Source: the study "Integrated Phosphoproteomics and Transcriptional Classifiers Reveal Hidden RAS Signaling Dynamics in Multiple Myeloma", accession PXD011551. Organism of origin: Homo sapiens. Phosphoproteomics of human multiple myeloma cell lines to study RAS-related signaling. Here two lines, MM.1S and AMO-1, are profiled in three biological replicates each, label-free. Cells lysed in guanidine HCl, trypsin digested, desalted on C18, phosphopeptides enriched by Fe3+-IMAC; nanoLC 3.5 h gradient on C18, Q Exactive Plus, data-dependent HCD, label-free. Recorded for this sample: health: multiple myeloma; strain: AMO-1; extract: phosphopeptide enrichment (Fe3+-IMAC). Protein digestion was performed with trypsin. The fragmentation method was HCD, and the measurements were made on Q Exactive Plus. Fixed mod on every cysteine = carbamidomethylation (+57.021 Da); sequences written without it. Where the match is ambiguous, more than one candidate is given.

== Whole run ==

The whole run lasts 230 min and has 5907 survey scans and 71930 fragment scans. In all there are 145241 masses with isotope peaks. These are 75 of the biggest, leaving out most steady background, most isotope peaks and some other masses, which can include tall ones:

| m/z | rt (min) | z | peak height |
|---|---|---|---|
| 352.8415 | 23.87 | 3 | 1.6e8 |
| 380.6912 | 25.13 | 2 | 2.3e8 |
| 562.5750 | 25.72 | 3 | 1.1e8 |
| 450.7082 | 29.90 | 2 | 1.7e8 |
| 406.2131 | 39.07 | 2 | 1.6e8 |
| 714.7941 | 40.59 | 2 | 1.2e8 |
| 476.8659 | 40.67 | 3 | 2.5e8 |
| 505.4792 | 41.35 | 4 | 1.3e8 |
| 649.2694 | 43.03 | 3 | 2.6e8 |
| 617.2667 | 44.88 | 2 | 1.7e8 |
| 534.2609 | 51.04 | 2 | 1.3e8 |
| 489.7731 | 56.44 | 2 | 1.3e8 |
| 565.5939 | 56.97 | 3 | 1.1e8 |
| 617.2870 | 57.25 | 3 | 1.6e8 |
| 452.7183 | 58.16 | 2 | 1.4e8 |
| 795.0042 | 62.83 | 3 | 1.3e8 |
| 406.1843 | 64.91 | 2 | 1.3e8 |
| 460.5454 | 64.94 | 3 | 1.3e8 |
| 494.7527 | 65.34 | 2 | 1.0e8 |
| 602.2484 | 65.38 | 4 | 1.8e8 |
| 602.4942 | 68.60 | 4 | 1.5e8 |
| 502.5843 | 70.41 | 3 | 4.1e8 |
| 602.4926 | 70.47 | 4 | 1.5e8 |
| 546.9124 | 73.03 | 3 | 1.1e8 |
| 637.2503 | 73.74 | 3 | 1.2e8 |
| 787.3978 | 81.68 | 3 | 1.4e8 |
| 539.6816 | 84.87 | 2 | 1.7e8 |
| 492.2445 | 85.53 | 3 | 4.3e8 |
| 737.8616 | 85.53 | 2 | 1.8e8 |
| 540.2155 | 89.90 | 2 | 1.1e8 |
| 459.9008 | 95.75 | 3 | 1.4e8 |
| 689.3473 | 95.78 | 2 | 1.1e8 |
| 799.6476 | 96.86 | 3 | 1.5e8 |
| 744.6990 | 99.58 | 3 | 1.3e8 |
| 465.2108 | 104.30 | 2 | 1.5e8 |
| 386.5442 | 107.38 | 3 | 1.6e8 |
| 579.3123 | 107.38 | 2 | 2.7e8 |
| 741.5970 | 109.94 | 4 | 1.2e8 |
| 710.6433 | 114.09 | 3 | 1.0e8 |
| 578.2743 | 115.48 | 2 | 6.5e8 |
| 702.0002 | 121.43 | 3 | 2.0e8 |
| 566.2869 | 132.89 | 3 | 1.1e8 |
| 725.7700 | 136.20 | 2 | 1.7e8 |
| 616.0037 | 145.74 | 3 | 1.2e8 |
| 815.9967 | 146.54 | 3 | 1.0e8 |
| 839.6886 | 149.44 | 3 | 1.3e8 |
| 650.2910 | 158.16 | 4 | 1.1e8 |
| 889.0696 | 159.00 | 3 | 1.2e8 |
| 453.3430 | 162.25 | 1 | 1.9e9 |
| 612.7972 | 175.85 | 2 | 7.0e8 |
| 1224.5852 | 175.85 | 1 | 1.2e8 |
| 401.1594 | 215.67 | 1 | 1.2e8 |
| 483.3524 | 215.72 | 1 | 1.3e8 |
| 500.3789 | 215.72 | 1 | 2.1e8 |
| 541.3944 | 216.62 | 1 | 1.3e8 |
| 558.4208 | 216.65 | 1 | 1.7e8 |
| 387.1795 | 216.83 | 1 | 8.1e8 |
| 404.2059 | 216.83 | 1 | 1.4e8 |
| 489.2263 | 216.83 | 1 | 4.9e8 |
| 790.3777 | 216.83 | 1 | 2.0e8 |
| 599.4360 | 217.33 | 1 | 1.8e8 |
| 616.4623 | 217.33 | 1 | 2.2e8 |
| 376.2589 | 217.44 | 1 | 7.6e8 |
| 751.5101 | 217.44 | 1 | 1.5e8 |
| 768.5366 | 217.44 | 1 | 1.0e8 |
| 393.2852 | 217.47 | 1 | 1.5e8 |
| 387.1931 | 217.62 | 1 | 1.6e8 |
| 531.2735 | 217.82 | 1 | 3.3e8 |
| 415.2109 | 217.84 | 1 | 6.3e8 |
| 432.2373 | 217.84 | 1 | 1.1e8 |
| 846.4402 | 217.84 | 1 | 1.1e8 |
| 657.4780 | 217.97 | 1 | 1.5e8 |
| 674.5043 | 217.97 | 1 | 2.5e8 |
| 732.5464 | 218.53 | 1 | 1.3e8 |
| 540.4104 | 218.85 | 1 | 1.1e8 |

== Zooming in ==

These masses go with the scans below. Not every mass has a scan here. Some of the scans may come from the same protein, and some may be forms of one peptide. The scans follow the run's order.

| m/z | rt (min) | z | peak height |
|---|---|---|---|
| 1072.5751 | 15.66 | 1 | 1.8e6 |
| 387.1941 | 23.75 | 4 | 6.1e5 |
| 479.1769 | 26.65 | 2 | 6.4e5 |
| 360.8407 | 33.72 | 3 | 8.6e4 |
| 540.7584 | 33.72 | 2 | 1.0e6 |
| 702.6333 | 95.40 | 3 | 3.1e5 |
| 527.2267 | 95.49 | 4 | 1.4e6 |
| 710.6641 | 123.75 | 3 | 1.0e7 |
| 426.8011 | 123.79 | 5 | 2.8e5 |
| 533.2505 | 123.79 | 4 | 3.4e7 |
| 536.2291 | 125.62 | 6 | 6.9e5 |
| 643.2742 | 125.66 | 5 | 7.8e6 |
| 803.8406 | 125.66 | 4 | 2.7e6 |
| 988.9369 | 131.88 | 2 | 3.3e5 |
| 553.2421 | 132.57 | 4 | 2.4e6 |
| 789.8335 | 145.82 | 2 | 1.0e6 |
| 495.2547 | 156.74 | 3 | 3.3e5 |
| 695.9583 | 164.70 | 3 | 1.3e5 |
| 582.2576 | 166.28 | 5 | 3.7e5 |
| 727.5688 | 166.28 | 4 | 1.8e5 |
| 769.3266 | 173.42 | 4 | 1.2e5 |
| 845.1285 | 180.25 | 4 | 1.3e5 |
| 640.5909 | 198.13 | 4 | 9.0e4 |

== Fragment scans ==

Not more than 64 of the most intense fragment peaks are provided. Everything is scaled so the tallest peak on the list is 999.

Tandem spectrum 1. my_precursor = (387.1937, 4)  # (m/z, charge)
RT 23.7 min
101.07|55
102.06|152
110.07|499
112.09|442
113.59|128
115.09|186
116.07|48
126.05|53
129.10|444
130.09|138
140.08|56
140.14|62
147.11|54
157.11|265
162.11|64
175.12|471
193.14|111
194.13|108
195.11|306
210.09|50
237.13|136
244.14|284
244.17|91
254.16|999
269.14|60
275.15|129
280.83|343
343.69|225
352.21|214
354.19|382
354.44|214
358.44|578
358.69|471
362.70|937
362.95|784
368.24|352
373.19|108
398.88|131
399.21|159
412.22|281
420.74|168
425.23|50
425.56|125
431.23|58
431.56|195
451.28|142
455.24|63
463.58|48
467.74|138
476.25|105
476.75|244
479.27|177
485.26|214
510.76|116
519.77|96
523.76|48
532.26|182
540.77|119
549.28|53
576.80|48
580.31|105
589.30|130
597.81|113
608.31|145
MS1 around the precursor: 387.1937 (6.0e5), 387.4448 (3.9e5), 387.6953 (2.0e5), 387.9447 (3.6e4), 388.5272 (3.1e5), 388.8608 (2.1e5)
Marked peaks: immonium Q = 101.07, immonium E = 102.06, immonium H = 110.07, immonium R-NH3 = 112.09, y1-H2O = 157.11, y1 = 175.12, b2-NH3 = 237.13, y2-H3PO4 = 244.14, b2 = 254.16, y5-H3PO4²⁺ = 352.21, precursor-H3PO4⁴⁺ = 362.70, precursor-H3PO4⁴⁺ isotope = 362.95, b6²⁺ = 373.19, y6-H3PO4²⁺ = 420.74, a4 = 451.28, b4 = 479.27, y7-H3PO4²⁺ = 485.26, y8-H3PO4²⁺ = 549.28, y9-H3PO4²⁺ = 597.81, b5 = 608.31
Top hit: RPPQEHFRRS(+79.97)R
Conf.: very high

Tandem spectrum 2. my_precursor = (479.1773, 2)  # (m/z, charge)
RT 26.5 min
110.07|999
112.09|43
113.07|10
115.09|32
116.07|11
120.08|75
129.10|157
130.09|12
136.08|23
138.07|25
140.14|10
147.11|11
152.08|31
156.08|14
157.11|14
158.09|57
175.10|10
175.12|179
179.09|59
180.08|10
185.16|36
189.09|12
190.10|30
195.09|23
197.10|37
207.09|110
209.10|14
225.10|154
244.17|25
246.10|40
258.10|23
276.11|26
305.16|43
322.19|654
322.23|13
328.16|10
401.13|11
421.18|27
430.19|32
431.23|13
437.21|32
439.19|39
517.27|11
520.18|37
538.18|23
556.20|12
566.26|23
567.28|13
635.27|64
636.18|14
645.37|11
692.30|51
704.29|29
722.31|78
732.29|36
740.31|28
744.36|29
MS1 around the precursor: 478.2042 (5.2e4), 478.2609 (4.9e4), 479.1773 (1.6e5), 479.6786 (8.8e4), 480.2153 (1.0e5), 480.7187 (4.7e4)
Marked peaks: immonium H = 110.07, immonium R-NH3 = 112.09, immonium F = 120.08, y1-H2O = 157.11, y1-NH3 = 158.09, y1 = 175.12, a2 = 197.10, b2-H2O = 207.09, b2 = 225.10, y2-NH3 = 305.16, y2 = 322.19, precursor-H3PO4²⁺ = 430.19, y3 = 437.21, b5-H3PO4 = 538.18, y4 = 566.26, y6-H3PO4 = 722.31
Top hit: HSS(+79.97)EDFR
Conf.: high

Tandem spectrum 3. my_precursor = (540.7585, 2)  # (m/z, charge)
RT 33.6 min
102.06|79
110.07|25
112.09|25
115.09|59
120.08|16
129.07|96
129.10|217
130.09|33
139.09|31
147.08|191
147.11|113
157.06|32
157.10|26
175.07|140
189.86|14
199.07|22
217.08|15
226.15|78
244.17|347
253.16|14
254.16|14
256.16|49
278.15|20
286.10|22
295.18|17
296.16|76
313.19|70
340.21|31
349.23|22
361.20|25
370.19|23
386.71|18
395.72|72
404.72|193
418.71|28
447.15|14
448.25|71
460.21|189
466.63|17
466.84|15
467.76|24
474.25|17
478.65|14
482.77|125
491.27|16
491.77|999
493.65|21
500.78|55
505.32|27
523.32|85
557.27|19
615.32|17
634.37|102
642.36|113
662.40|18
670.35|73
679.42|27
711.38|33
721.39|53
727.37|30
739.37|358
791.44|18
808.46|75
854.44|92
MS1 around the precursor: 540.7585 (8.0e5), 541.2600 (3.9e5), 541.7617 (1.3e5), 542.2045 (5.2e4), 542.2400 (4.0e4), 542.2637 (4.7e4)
Marked peaks: immonium E = 102.06, immonium R-NH3 = 112.09, y1-H2O = 129.10, y1-NH3 = 130.09, a2 = 147.08, y1 = 147.11, b2-H2O = 157.06, b2 = 175.07, SE-H2O internal = 199.07, SE internal = 217.08, y2-H2O = 226.15, y2 = 244.17, RP internal = 254.16, b3-H2O = 286.10, y3-H3PO4 = 313.19, y6-H3PO4²⁺ = 340.21, b7-H3PO4²⁺ = 370.19, b8-H3PO4²⁺ = 418.71, y8-H3PO4²⁺ = 448.25, b4 = 460.21, precursor-H3PO4²⁺ = 491.77, y5-H3PO4 = 523.32, b5 = 557.27, a6 = 642.36, b6 = 670.35, b7-H3PO4 = 739.37, y7-H3PO4 = 808.46
Top hit: SSERPLS(+79.97)PK
Conf.: very high

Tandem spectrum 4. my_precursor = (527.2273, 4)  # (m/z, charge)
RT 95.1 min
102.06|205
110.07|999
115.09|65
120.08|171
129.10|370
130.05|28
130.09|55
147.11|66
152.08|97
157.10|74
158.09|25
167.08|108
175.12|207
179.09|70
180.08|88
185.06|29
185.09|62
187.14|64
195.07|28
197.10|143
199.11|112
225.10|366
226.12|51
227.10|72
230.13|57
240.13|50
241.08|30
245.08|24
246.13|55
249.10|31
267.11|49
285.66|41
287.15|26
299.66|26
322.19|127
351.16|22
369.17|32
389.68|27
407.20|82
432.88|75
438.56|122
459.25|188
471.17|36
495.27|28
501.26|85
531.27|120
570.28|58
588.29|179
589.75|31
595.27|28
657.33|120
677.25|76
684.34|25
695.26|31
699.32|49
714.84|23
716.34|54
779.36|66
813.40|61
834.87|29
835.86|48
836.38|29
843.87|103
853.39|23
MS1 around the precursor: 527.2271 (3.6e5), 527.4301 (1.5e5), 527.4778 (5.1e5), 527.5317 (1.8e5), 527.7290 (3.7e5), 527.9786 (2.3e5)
Marked peaks: immonium E = 102.06, immonium H = 110.07, immonium F = 120.08, SP-CO internal = 157.10, y1-NH3 = 158.09, SP-H2O internal = 167.08, y1 = 175.12, SP internal = 185.09, a2 = 197.10, PE-CO internal = 199.11, b2 = 225.10, PQ internal = 226.12, PE internal = 227.10, y3²⁺ = 230.13, ED internal = 245.08, EH-H2O internal = 249.10, EH internal = 267.11, y2 = 322.19, y6²⁺ = 407.20, y3 = 459.25, y4-H2O = 570.28, y4 = 588.29, y10-H3PO4²⁺ = 657.33, b6-H2O = 677.25, b6 = 695.26, y5-NH3 = 699.32, y11-H3PO4²⁺ = 714.84, y5 = 716.34, y12-H3PO4²⁺ = 779.36, y6 = 813.40, b14-H3PO4²⁺ = 843.87
Top hit: HSPEEDFRQS(+79.97)PQEHFR
Conf.: very high

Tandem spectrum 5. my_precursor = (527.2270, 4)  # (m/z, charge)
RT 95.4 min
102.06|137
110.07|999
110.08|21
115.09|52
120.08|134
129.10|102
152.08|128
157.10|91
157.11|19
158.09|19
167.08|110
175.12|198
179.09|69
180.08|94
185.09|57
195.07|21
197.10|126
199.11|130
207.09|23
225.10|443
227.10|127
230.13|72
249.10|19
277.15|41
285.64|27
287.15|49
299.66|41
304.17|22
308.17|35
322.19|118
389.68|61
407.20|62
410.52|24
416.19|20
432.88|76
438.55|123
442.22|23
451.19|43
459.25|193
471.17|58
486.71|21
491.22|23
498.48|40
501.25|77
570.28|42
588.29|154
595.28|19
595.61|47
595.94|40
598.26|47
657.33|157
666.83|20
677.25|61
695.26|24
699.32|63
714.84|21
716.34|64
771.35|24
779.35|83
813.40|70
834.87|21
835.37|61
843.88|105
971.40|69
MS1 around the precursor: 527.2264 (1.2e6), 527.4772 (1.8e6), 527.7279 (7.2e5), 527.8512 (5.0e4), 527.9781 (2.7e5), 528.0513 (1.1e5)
Same precursor as scan 4 and at about the same time. Recurring here: scan 4's y1, y2, y3, y3²⁺, y4, y5, y6 and y6²⁺.
Marked peaks: immonium E = 102.06, immonium H = 110.07, immonium F = 120.08, SP-CO internal = 157.10, y1-H2O = 157.11, y1-NH3 = 158.09, SP-H2O internal = 167.08, y1 = 175.12, SP internal = 185.09, a2 = 197.10, PE-CO internal = 199.11, b2-H2O = 207.09, b2 = 225.10, PE internal = 227.10, y3²⁺ = 230.13, y4-H2O²⁺ = 285.64, y2-H2O = 304.17, y2 = 322.19, y6²⁺ = 407.20, y3-NH3 = 442.22, b4 = 451.19, y3 = 459.25, PEED internal = 471.17, y4-H2O = 570.28, y4 = 588.29, b10-H3PO4²⁺ = 598.26, y10-H3PO4²⁺ = 657.33, b6-H2O = 677.25, b6 = 695.26, y5-NH3 = 699.32, y11-H3PO4²⁺ = 714.84, y5 = 716.34, y12-H3PO4²⁺ = 779.35, y6 = 813.40, y13-H3PO4²⁺ = 843.88
Top hit: HSPEEDFRQS(+79.97)PQEHFR
Conf.: very high

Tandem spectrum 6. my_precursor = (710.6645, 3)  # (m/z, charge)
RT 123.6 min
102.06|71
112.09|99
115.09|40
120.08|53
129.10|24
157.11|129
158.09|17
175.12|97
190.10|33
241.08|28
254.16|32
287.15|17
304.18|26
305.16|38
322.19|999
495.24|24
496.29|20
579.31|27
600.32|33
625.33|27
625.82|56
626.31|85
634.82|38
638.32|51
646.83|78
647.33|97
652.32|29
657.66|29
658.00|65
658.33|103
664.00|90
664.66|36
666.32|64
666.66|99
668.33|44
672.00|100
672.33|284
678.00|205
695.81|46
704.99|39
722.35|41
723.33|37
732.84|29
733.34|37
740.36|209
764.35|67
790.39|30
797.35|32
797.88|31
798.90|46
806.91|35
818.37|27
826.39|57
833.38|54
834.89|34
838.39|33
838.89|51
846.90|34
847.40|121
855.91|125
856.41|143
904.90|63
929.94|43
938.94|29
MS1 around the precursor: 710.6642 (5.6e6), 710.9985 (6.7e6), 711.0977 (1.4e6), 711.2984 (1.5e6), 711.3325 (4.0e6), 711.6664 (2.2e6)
Marked peaks: immonium E = 102.06, immonium R-NH3 = 112.09, immonium F = 120.08, y1-H2O = 157.11, y1-NH3 = 158.09, y1 = 175.12, b2 = 254.16, y2-H2O = 304.18, y2-NH3 = 305.16, y2 = 322.19, y8-H3PO4²⁺ = 495.24, b4 = 496.29, b9²⁺ = 600.32, b5 = 625.33, b10-H3PO4²⁺ = 634.82, y10-H3PO4²⁺ = 646.83, y10-H3PO4²⁺ isotope = 647.33, precursor-H3PO4³⁺ = 678.00, y10²⁺ = 695.81, precursor-NH3³⁺ = 704.99, b6-H2O = 722.35, b6-NH3 = 723.33, b6 = 740.36, y6 = 764.35, y7-H3PO4 = 833.38, b13-H2O²⁺ = 838.39, b13-NH3²⁺ = 838.89, b13²⁺ = 847.40, b14-H3PO4²⁺ = 855.91, b14-H3PO4²⁺ isotope = 856.41, b14²⁺ = 904.90
Top hit: RPLEEDFRRS(+79.97)PTEDFR
Conf.: very high

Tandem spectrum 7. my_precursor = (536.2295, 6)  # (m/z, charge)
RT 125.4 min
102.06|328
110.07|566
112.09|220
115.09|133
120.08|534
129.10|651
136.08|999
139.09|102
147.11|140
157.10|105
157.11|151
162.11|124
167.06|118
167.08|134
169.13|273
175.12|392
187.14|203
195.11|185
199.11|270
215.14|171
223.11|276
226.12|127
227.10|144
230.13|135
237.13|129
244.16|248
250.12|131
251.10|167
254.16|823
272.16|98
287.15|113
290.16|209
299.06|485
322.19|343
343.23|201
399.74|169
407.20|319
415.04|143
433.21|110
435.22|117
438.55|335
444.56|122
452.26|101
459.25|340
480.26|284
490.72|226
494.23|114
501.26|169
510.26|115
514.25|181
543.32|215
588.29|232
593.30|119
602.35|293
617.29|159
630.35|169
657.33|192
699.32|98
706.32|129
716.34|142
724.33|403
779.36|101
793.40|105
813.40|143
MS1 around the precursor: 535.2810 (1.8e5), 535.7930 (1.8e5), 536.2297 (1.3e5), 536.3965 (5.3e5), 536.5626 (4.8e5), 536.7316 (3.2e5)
Compared with scan 4, the neutral mass is about 1106.45 Da heavier. Recurring here: that scan's y1, y2, y3, y3²⁺, y4, y5, y6 and y6²⁺.
Marked peaks: immonium E = 102.06, immonium H = 110.07, immonium R-NH3 = 112.09, immonium F = 120.08, y1-H2O = 157.11, y1 = 175.12, y3²⁺ = 230.13, b2-NH3 = 237.13, b2 = 254.16, y2 = 322.19, y6²⁺ = 407.20, a4 = 452.26, y3 = 459.25, b4 = 480.26, b8²⁺ = 514.25, y4 = 588.29, b10-H3PO4²⁺ = 617.29, y10-H3PO4²⁺ = 657.33, y5-NH3 = 699.32, y10²⁺ = 706.32, y5 = 716.34, b6 = 724.33, y12-H3PO4²⁺ = 779.36, y6 = 813.40
Top hit: RPPEEDFRHS(+79.97)PEEDFRQS(+79.97)PQEHFR
Conf.: very high

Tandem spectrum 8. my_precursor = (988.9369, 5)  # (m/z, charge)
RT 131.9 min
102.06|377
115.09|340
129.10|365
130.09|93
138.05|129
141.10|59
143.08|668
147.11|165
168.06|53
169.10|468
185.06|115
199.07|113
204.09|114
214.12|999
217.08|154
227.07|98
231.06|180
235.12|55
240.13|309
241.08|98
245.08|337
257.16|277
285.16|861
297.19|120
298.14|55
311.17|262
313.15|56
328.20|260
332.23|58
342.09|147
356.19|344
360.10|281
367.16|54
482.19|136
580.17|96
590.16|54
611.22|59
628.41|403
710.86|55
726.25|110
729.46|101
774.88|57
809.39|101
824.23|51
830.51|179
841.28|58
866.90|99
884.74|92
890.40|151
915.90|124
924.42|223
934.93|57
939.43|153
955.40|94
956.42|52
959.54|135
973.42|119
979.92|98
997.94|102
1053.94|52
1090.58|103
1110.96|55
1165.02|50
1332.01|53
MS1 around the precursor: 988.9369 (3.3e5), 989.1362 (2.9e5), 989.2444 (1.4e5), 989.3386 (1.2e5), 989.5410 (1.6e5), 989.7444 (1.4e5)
Marked peaks: no assignments
Top hit: unassigned

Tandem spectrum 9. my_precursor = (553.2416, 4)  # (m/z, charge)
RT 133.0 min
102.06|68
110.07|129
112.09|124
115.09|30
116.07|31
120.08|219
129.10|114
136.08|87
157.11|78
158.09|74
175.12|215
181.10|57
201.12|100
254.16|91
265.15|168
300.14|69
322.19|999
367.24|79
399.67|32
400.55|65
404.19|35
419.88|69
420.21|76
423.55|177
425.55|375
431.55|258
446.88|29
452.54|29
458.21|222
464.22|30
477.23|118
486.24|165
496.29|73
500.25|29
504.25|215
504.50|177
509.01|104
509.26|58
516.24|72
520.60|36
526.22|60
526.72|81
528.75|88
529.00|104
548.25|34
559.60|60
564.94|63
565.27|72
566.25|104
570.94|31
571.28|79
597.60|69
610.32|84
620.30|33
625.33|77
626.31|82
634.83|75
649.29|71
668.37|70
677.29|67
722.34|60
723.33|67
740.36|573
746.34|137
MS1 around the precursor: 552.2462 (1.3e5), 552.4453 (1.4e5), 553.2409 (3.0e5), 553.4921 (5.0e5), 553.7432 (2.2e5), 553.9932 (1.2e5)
Against scan 6, this peptide measures about 79.97 Da heavier. Shared peaks include that scan's b2, b4, b5, b6, y1 and y2.
Marked peaks: immonium E = 102.06, immonium R-NH3 = 112.09, immonium F = 120.08, y1-H2O = 157.11, y1-NH3 = 158.09, y1 = 175.12, b2 = 254.16, y2 = 322.19, b3 = 367.24, b9³⁺ = 400.55, b4 = 496.29, precursor-H3PO4⁴⁺ = 528.75, precursor-H3PO4⁴⁺ isotope = 529.00, y4-H2O = 548.25, y4 = 566.25, b5 = 625.33, b10-H3PO4²⁺ = 634.83, y5-H3PO4 = 649.29, b6-H2O = 722.34, b6-NH3 = 723.33, b6 = 740.36, y6-H3PO4 = 746.34
Top hit: RPLEEDFRRS(+79.97)PT(+79.97)EDFR
Conf.: very high

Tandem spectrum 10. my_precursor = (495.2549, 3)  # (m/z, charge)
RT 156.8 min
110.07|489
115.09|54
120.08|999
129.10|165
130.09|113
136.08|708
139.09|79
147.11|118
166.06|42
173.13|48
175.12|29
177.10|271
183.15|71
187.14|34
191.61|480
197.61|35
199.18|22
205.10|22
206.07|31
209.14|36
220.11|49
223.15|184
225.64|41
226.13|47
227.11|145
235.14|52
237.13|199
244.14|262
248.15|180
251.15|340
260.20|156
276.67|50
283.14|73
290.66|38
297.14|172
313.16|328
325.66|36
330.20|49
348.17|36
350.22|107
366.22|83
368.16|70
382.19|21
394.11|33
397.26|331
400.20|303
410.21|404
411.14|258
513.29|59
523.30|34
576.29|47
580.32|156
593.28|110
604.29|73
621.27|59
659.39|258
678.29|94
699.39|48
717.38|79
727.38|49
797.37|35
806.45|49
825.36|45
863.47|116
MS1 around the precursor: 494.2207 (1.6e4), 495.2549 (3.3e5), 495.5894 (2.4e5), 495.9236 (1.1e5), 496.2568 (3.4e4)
Marked peaks: immonium H = 110.07, immonium F = 120.08, y1-H2O = 129.10, y1-NH3 = 130.09, immonium Y = 136.08, y1 = 147.11, GF-CO internal = 177.10, GF internal = 205.10, b3²⁺ = 206.07, VH-CO internal = 209.14, HL-CO internal = 223.15, b2-H2O = 226.13, b2-NH3 = 227.11, VH internal = 237.13, b2 = 244.14, HL internal = 251.15, y2 = 260.20, b6-H3PO4²⁺ = 290.66, b3-H3PO4 = 313.16, y5²⁺ = 330.20, VHL internal = 350.22, GFY internal = 368.16, b3-NH3 = 394.11, y3 = 397.26, YVH internal = 400.20, b4-H3PO4 = 410.21, b3 = 411.14, b5-H3PO4 = 523.30, b6-H3PO4 = 580.32, a5 = 593.28, b5 = 621.27, y5 = 659.39, b6 = 678.29, b7-H3PO4 = 727.38, a7 = 797.37, y6 = 806.45, b7 = 825.36, y7 = 863.47
Top hit: SRS(+79.97)PLGFYVHLK
Conf.: very high

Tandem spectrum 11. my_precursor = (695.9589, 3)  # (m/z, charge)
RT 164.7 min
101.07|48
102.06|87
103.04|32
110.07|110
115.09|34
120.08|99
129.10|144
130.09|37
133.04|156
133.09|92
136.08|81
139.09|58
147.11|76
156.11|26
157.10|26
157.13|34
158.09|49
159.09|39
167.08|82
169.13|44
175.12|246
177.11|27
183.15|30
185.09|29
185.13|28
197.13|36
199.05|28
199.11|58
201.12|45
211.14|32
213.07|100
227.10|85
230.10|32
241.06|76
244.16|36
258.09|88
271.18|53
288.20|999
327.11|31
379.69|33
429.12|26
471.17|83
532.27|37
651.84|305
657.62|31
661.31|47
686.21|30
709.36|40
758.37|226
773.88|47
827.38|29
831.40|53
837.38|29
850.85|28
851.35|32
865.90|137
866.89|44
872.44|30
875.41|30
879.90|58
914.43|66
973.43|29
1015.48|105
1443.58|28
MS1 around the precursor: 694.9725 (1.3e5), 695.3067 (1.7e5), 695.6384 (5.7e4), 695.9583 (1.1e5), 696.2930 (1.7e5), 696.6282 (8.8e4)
Marked peaks: immonium Q = 101.07, immonium E = 102.06, immonium F = 120.08, a1 = 133.04, y1-NH3 = 158.09, y1 = 175.12, LP-CO internal = 183.15, PE-CO internal = 199.11, LP internal = 211.14, PE internal = 227.10, a2 = 230.10, b2 = 258.09, y2-NH3 = 271.18, y2 = 288.20, b3-H3PO4 = 327.11, y6²⁺ = 379.69, PEED internal = 471.17, y4 = 532.27, y10²⁺ = 651.84, y5 = 661.31, b6-H3PO4 = 686.21, y11²⁺ = 709.36, y6 = 758.37, y12²⁺ = 773.88, y13²⁺ = 831.40, b14-H3PO4²⁺ = 850.85, b14-H3PO4²⁺ isotope = 851.35, y14-H3PO4²⁺ = 865.90, y15-H3PO4²⁺ = 914.43
Top hit: CPS(+79.97)DEDFRQLPEEDLR
Conf.: very high

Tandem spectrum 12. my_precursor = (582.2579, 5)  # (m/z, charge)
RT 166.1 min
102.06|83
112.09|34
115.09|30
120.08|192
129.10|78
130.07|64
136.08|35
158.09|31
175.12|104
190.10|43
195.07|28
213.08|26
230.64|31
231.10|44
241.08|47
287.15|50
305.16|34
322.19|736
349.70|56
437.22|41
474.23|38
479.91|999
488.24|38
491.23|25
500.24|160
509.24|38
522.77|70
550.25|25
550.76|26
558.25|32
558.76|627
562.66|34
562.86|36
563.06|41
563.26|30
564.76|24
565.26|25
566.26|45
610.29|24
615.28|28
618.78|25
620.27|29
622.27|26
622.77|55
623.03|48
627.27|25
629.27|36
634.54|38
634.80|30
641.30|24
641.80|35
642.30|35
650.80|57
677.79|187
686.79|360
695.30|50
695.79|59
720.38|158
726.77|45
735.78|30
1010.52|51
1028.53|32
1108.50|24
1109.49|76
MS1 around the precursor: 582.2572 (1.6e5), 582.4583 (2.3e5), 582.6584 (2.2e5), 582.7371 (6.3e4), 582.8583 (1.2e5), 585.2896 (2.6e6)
Marked peaks: a1 = 102.06, immonium R-NH3 = 112.09, immonium F = 120.08, y1-NH3 = 158.09, y1 = 175.12, a2 = 231.10, b2-H2O = 241.08, y2-NH3 = 305.16, y2 = 322.19, y3 = 437.22, y10³⁺ = 479.91, b8-H3PO4²⁺ = 500.24, y8-H2O²⁺ = 558.76, precursor-H3PO4⁵⁺ = 562.66, precursor-H3PO4⁵⁺ isotope = 562.86, precursor-H3PO4⁵⁺ 2nd isotope = 563.06, precursor-H3PO4⁵⁺ 3rd isotope = 563.26, b9-H3PO4²⁺ = 564.76, b9-H3PO4²⁺ isotope = 565.26, y4 = 566.26, b10-H3PO4²⁺ = 629.27, b11-H3PO4²⁺ = 686.79, y5 = 695.30, b11-H2O²⁺ = 726.77, b11²⁺ = 735.78
Top hit: EEDFRRPS(+79.97)EEDFRRPWEEDFR
Conf.: high

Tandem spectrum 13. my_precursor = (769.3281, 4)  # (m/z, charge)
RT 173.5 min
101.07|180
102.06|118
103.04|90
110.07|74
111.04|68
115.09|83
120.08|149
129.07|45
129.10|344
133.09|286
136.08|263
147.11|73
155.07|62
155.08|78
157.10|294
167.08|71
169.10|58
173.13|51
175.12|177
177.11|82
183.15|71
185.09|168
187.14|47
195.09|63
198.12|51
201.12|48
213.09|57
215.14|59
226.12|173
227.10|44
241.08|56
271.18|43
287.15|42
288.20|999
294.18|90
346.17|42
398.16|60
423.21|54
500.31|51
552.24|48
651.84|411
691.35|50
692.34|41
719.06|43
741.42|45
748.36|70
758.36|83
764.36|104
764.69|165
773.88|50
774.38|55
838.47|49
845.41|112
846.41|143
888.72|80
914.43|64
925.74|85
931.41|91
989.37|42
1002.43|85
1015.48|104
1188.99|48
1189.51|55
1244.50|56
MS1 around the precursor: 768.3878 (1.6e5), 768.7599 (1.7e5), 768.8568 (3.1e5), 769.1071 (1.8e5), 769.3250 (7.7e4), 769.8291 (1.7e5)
Relative to scan 11, this peptide measures about 988.43 Da heavier. Shared peaks include that scan's y1, y2, y6, y10²⁺ and y12²⁺.
Marked peaks: immonium Q = 101.07, immonium E = 102.06, immonium F = 120.08, a2 = 157.10, b2-H2O = 167.08, y1 = 175.12, b2 = 185.09, y2-NH3 = 271.18, y2 = 288.20, y10²⁺ = 651.84, y6 = 758.36, y12²⁺ = 773.88, y12²⁺ isotope = 774.38, y15-H3PO4²⁺ = 914.43
Top hit: SPQEEDFRCPS(+79.97)DEDFRQLPEEDLR
Conf.: moderate
Other candidates: S(+79.97)PQEEDFRCPSDEDFRQLPEEDLR, very low
The doubt is over which residue is modified.

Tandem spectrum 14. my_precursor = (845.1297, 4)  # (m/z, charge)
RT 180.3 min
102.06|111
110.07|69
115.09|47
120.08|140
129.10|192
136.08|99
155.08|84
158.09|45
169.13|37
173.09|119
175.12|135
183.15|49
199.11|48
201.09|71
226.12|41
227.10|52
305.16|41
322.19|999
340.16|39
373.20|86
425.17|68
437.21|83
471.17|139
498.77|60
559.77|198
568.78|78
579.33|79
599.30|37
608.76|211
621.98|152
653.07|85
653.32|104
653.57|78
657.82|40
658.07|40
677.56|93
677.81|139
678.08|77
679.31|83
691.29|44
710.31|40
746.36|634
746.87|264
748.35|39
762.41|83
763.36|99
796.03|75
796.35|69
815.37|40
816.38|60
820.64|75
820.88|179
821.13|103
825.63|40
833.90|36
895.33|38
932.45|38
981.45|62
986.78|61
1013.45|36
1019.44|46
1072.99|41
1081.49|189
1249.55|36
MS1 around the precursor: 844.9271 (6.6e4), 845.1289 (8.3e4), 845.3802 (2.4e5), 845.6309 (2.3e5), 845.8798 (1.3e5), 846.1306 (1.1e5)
Marked peaks: a1 = 102.06, immonium F = 120.08, PG internal = 155.08, y1-NH3 = 158.09, a2 = 173.09, y1 = 175.12, PE-CO internal = 199.11, b2 = 201.09, PE internal = 227.10, y2-NH3 = 305.16, y2 = 322.19, PPDD internal = 425.17, y3 = 437.21, FRS(+79.97) internal = 471.17, y9-H3PO4²⁺ = 559.77, PRLPD internal = 579.33, y9²⁺ = 608.76, y17³⁺ = 710.31, y7-H3PO4 = 815.37, precursor-H3PO4⁴⁺ = 820.64, precursor-H3PO4⁴⁺ isotope = 820.88, precursor-H3PO4⁴⁺ 2nd isotope = 821.13, b14²⁺ = 833.90, y7-H2O = 895.33, b26³⁺ = 1019.44, b19²⁺ = 1081.49
Top hit: EAPEEDPRLPDNFRPPGEDFRS(+79.97)PPDDFR
Conf.: high

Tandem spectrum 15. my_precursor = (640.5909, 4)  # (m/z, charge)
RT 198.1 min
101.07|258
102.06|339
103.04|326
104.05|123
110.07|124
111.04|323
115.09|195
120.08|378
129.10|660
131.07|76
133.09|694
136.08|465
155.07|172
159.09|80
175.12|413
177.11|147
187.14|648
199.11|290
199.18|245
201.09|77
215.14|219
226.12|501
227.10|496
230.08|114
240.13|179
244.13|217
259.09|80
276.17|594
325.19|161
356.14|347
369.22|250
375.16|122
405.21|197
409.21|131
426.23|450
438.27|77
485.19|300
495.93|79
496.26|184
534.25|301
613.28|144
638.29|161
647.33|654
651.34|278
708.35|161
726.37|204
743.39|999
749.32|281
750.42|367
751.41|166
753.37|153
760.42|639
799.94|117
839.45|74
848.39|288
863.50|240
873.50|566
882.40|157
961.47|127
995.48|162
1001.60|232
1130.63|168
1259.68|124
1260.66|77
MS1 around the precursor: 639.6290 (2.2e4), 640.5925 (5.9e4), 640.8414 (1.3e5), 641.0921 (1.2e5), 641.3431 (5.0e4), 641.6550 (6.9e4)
Marked peaks: immonium Q = 101.07, immonium E = 102.06, y1 = 175.12, b2-H2O = 226.12, b2-NH3 = 227.10, b2 = 244.13, EE internal = 259.09, y2 = 276.17, PQV internal = 325.19, PEE internal = 356.14, b6²⁺ = 375.16, y3 = 405.21, b4-H3PO4 = 426.23, IPQV internal = 438.27, PEEE internal = 485.19, y12³⁺ = 495.93, y4 = 534.25, PEEEK internal = 613.28, y5 = 647.33, b6-H3PO4 = 651.34, PEEEKL internal = 726.37, y12²⁺ = 743.39, b6 = 749.32, b7-H3PO4 = 750.42, y6 = 760.42, y13²⁺ = 799.94, b7 = 848.39, b8-H3PO4 = 863.50, y7 = 873.50, b8 = 961.47, y8 = 1001.60, y9 = 1130.63, y10 = 1259.68
Top hit: KDS(+79.97)IPQVLLPEEEKLIIEETR
Conf.: very high

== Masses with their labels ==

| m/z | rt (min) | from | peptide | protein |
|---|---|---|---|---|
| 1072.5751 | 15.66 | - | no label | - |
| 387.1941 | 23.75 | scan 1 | RPPQEHFRRS(+79.97)R | RBM12B |
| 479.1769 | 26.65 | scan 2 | HSS(+79.97)EDFR | RBM12B |
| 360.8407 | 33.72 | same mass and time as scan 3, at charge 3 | SSERPLS(+79.97)PK | ARHGEF6 |
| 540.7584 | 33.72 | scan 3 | SSERPLS(+79.97)PK | ARHGEF6 |
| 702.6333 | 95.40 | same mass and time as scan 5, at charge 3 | HSPEEDFRQS(+79.97)PQEHFR | RBM12B |
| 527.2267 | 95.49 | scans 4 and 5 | HSPEEDFRQS(+79.97)PQEHFR | RBM12B |
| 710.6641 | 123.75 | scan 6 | RPLEEDFRRS(+79.97)PTEDFR | RBM12B |
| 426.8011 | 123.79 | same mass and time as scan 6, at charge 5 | RPLEEDFRRS(+79.97)PTEDFR | RBM12B |
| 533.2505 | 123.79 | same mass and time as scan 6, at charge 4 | RPLEEDFRRS(+79.97)PTEDFR | RBM12B |
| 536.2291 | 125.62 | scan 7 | RPPEEDFRHS(+79.97)PEEDFRQS(+79.97)PQEHFR | RBM12B |
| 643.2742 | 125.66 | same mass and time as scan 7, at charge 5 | RPPEEDFRHS(+79.97)PEEDFRQS(+79.97)PQEHFR | RBM12B |
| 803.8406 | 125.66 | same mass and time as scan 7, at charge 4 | RPPEEDFRHS(+79.97)PEEDFRQS(+79.97)PQEHFR | RBM12B |
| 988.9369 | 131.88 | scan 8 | no label | - |
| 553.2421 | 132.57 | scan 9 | RPLEEDFRRS(+79.97)PT(+79.97)EDFR | RBM12B |
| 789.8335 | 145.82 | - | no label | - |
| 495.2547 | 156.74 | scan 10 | SRS(+79.97)PLGFYVHLK | RBM12B |
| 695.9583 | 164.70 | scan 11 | CPS(+79.97)DEDFRQLPEEDLR | RBM12B |
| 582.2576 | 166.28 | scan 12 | EEDFRRPS(+79.97)EEDFRRPWEEDFR | RBM12B |
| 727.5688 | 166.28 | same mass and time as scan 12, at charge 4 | EEDFRRPS(+79.97)EEDFRRPWEEDFR | RBM12B |
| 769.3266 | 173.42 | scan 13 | SPQEEDFRCPS(+79.97)DEDFRQLPEEDLR (site uncertain) | RBM12B |
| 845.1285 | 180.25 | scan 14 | EAPEEDPRLPDNFRPPGEDFRS(+79.97)PPDDFR | RBM12B |
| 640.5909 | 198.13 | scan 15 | KDS(+79.97)IPQVLLPEEEKLIIEETR | ARHGEF6 |

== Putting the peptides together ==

- Scans 1, 2, 4, 5, 6, 7, 9, 10, 11, 12, 13 and 14: 10 peptides of RNA-binding protein 12B (RBM12B, Q8IXT5). These scans cover residues 278-289, 560-566, 584-604, 629-644, 701-724, 789-799 and 829-880 of its 1001 residues.
- Scans 3 and 15: 2 peptides of Rho guanine nucleotide exchange factor 6 (ARHGEF6, Q15052). These scans cover residues 219-227 and 682-702 of its 776 residues.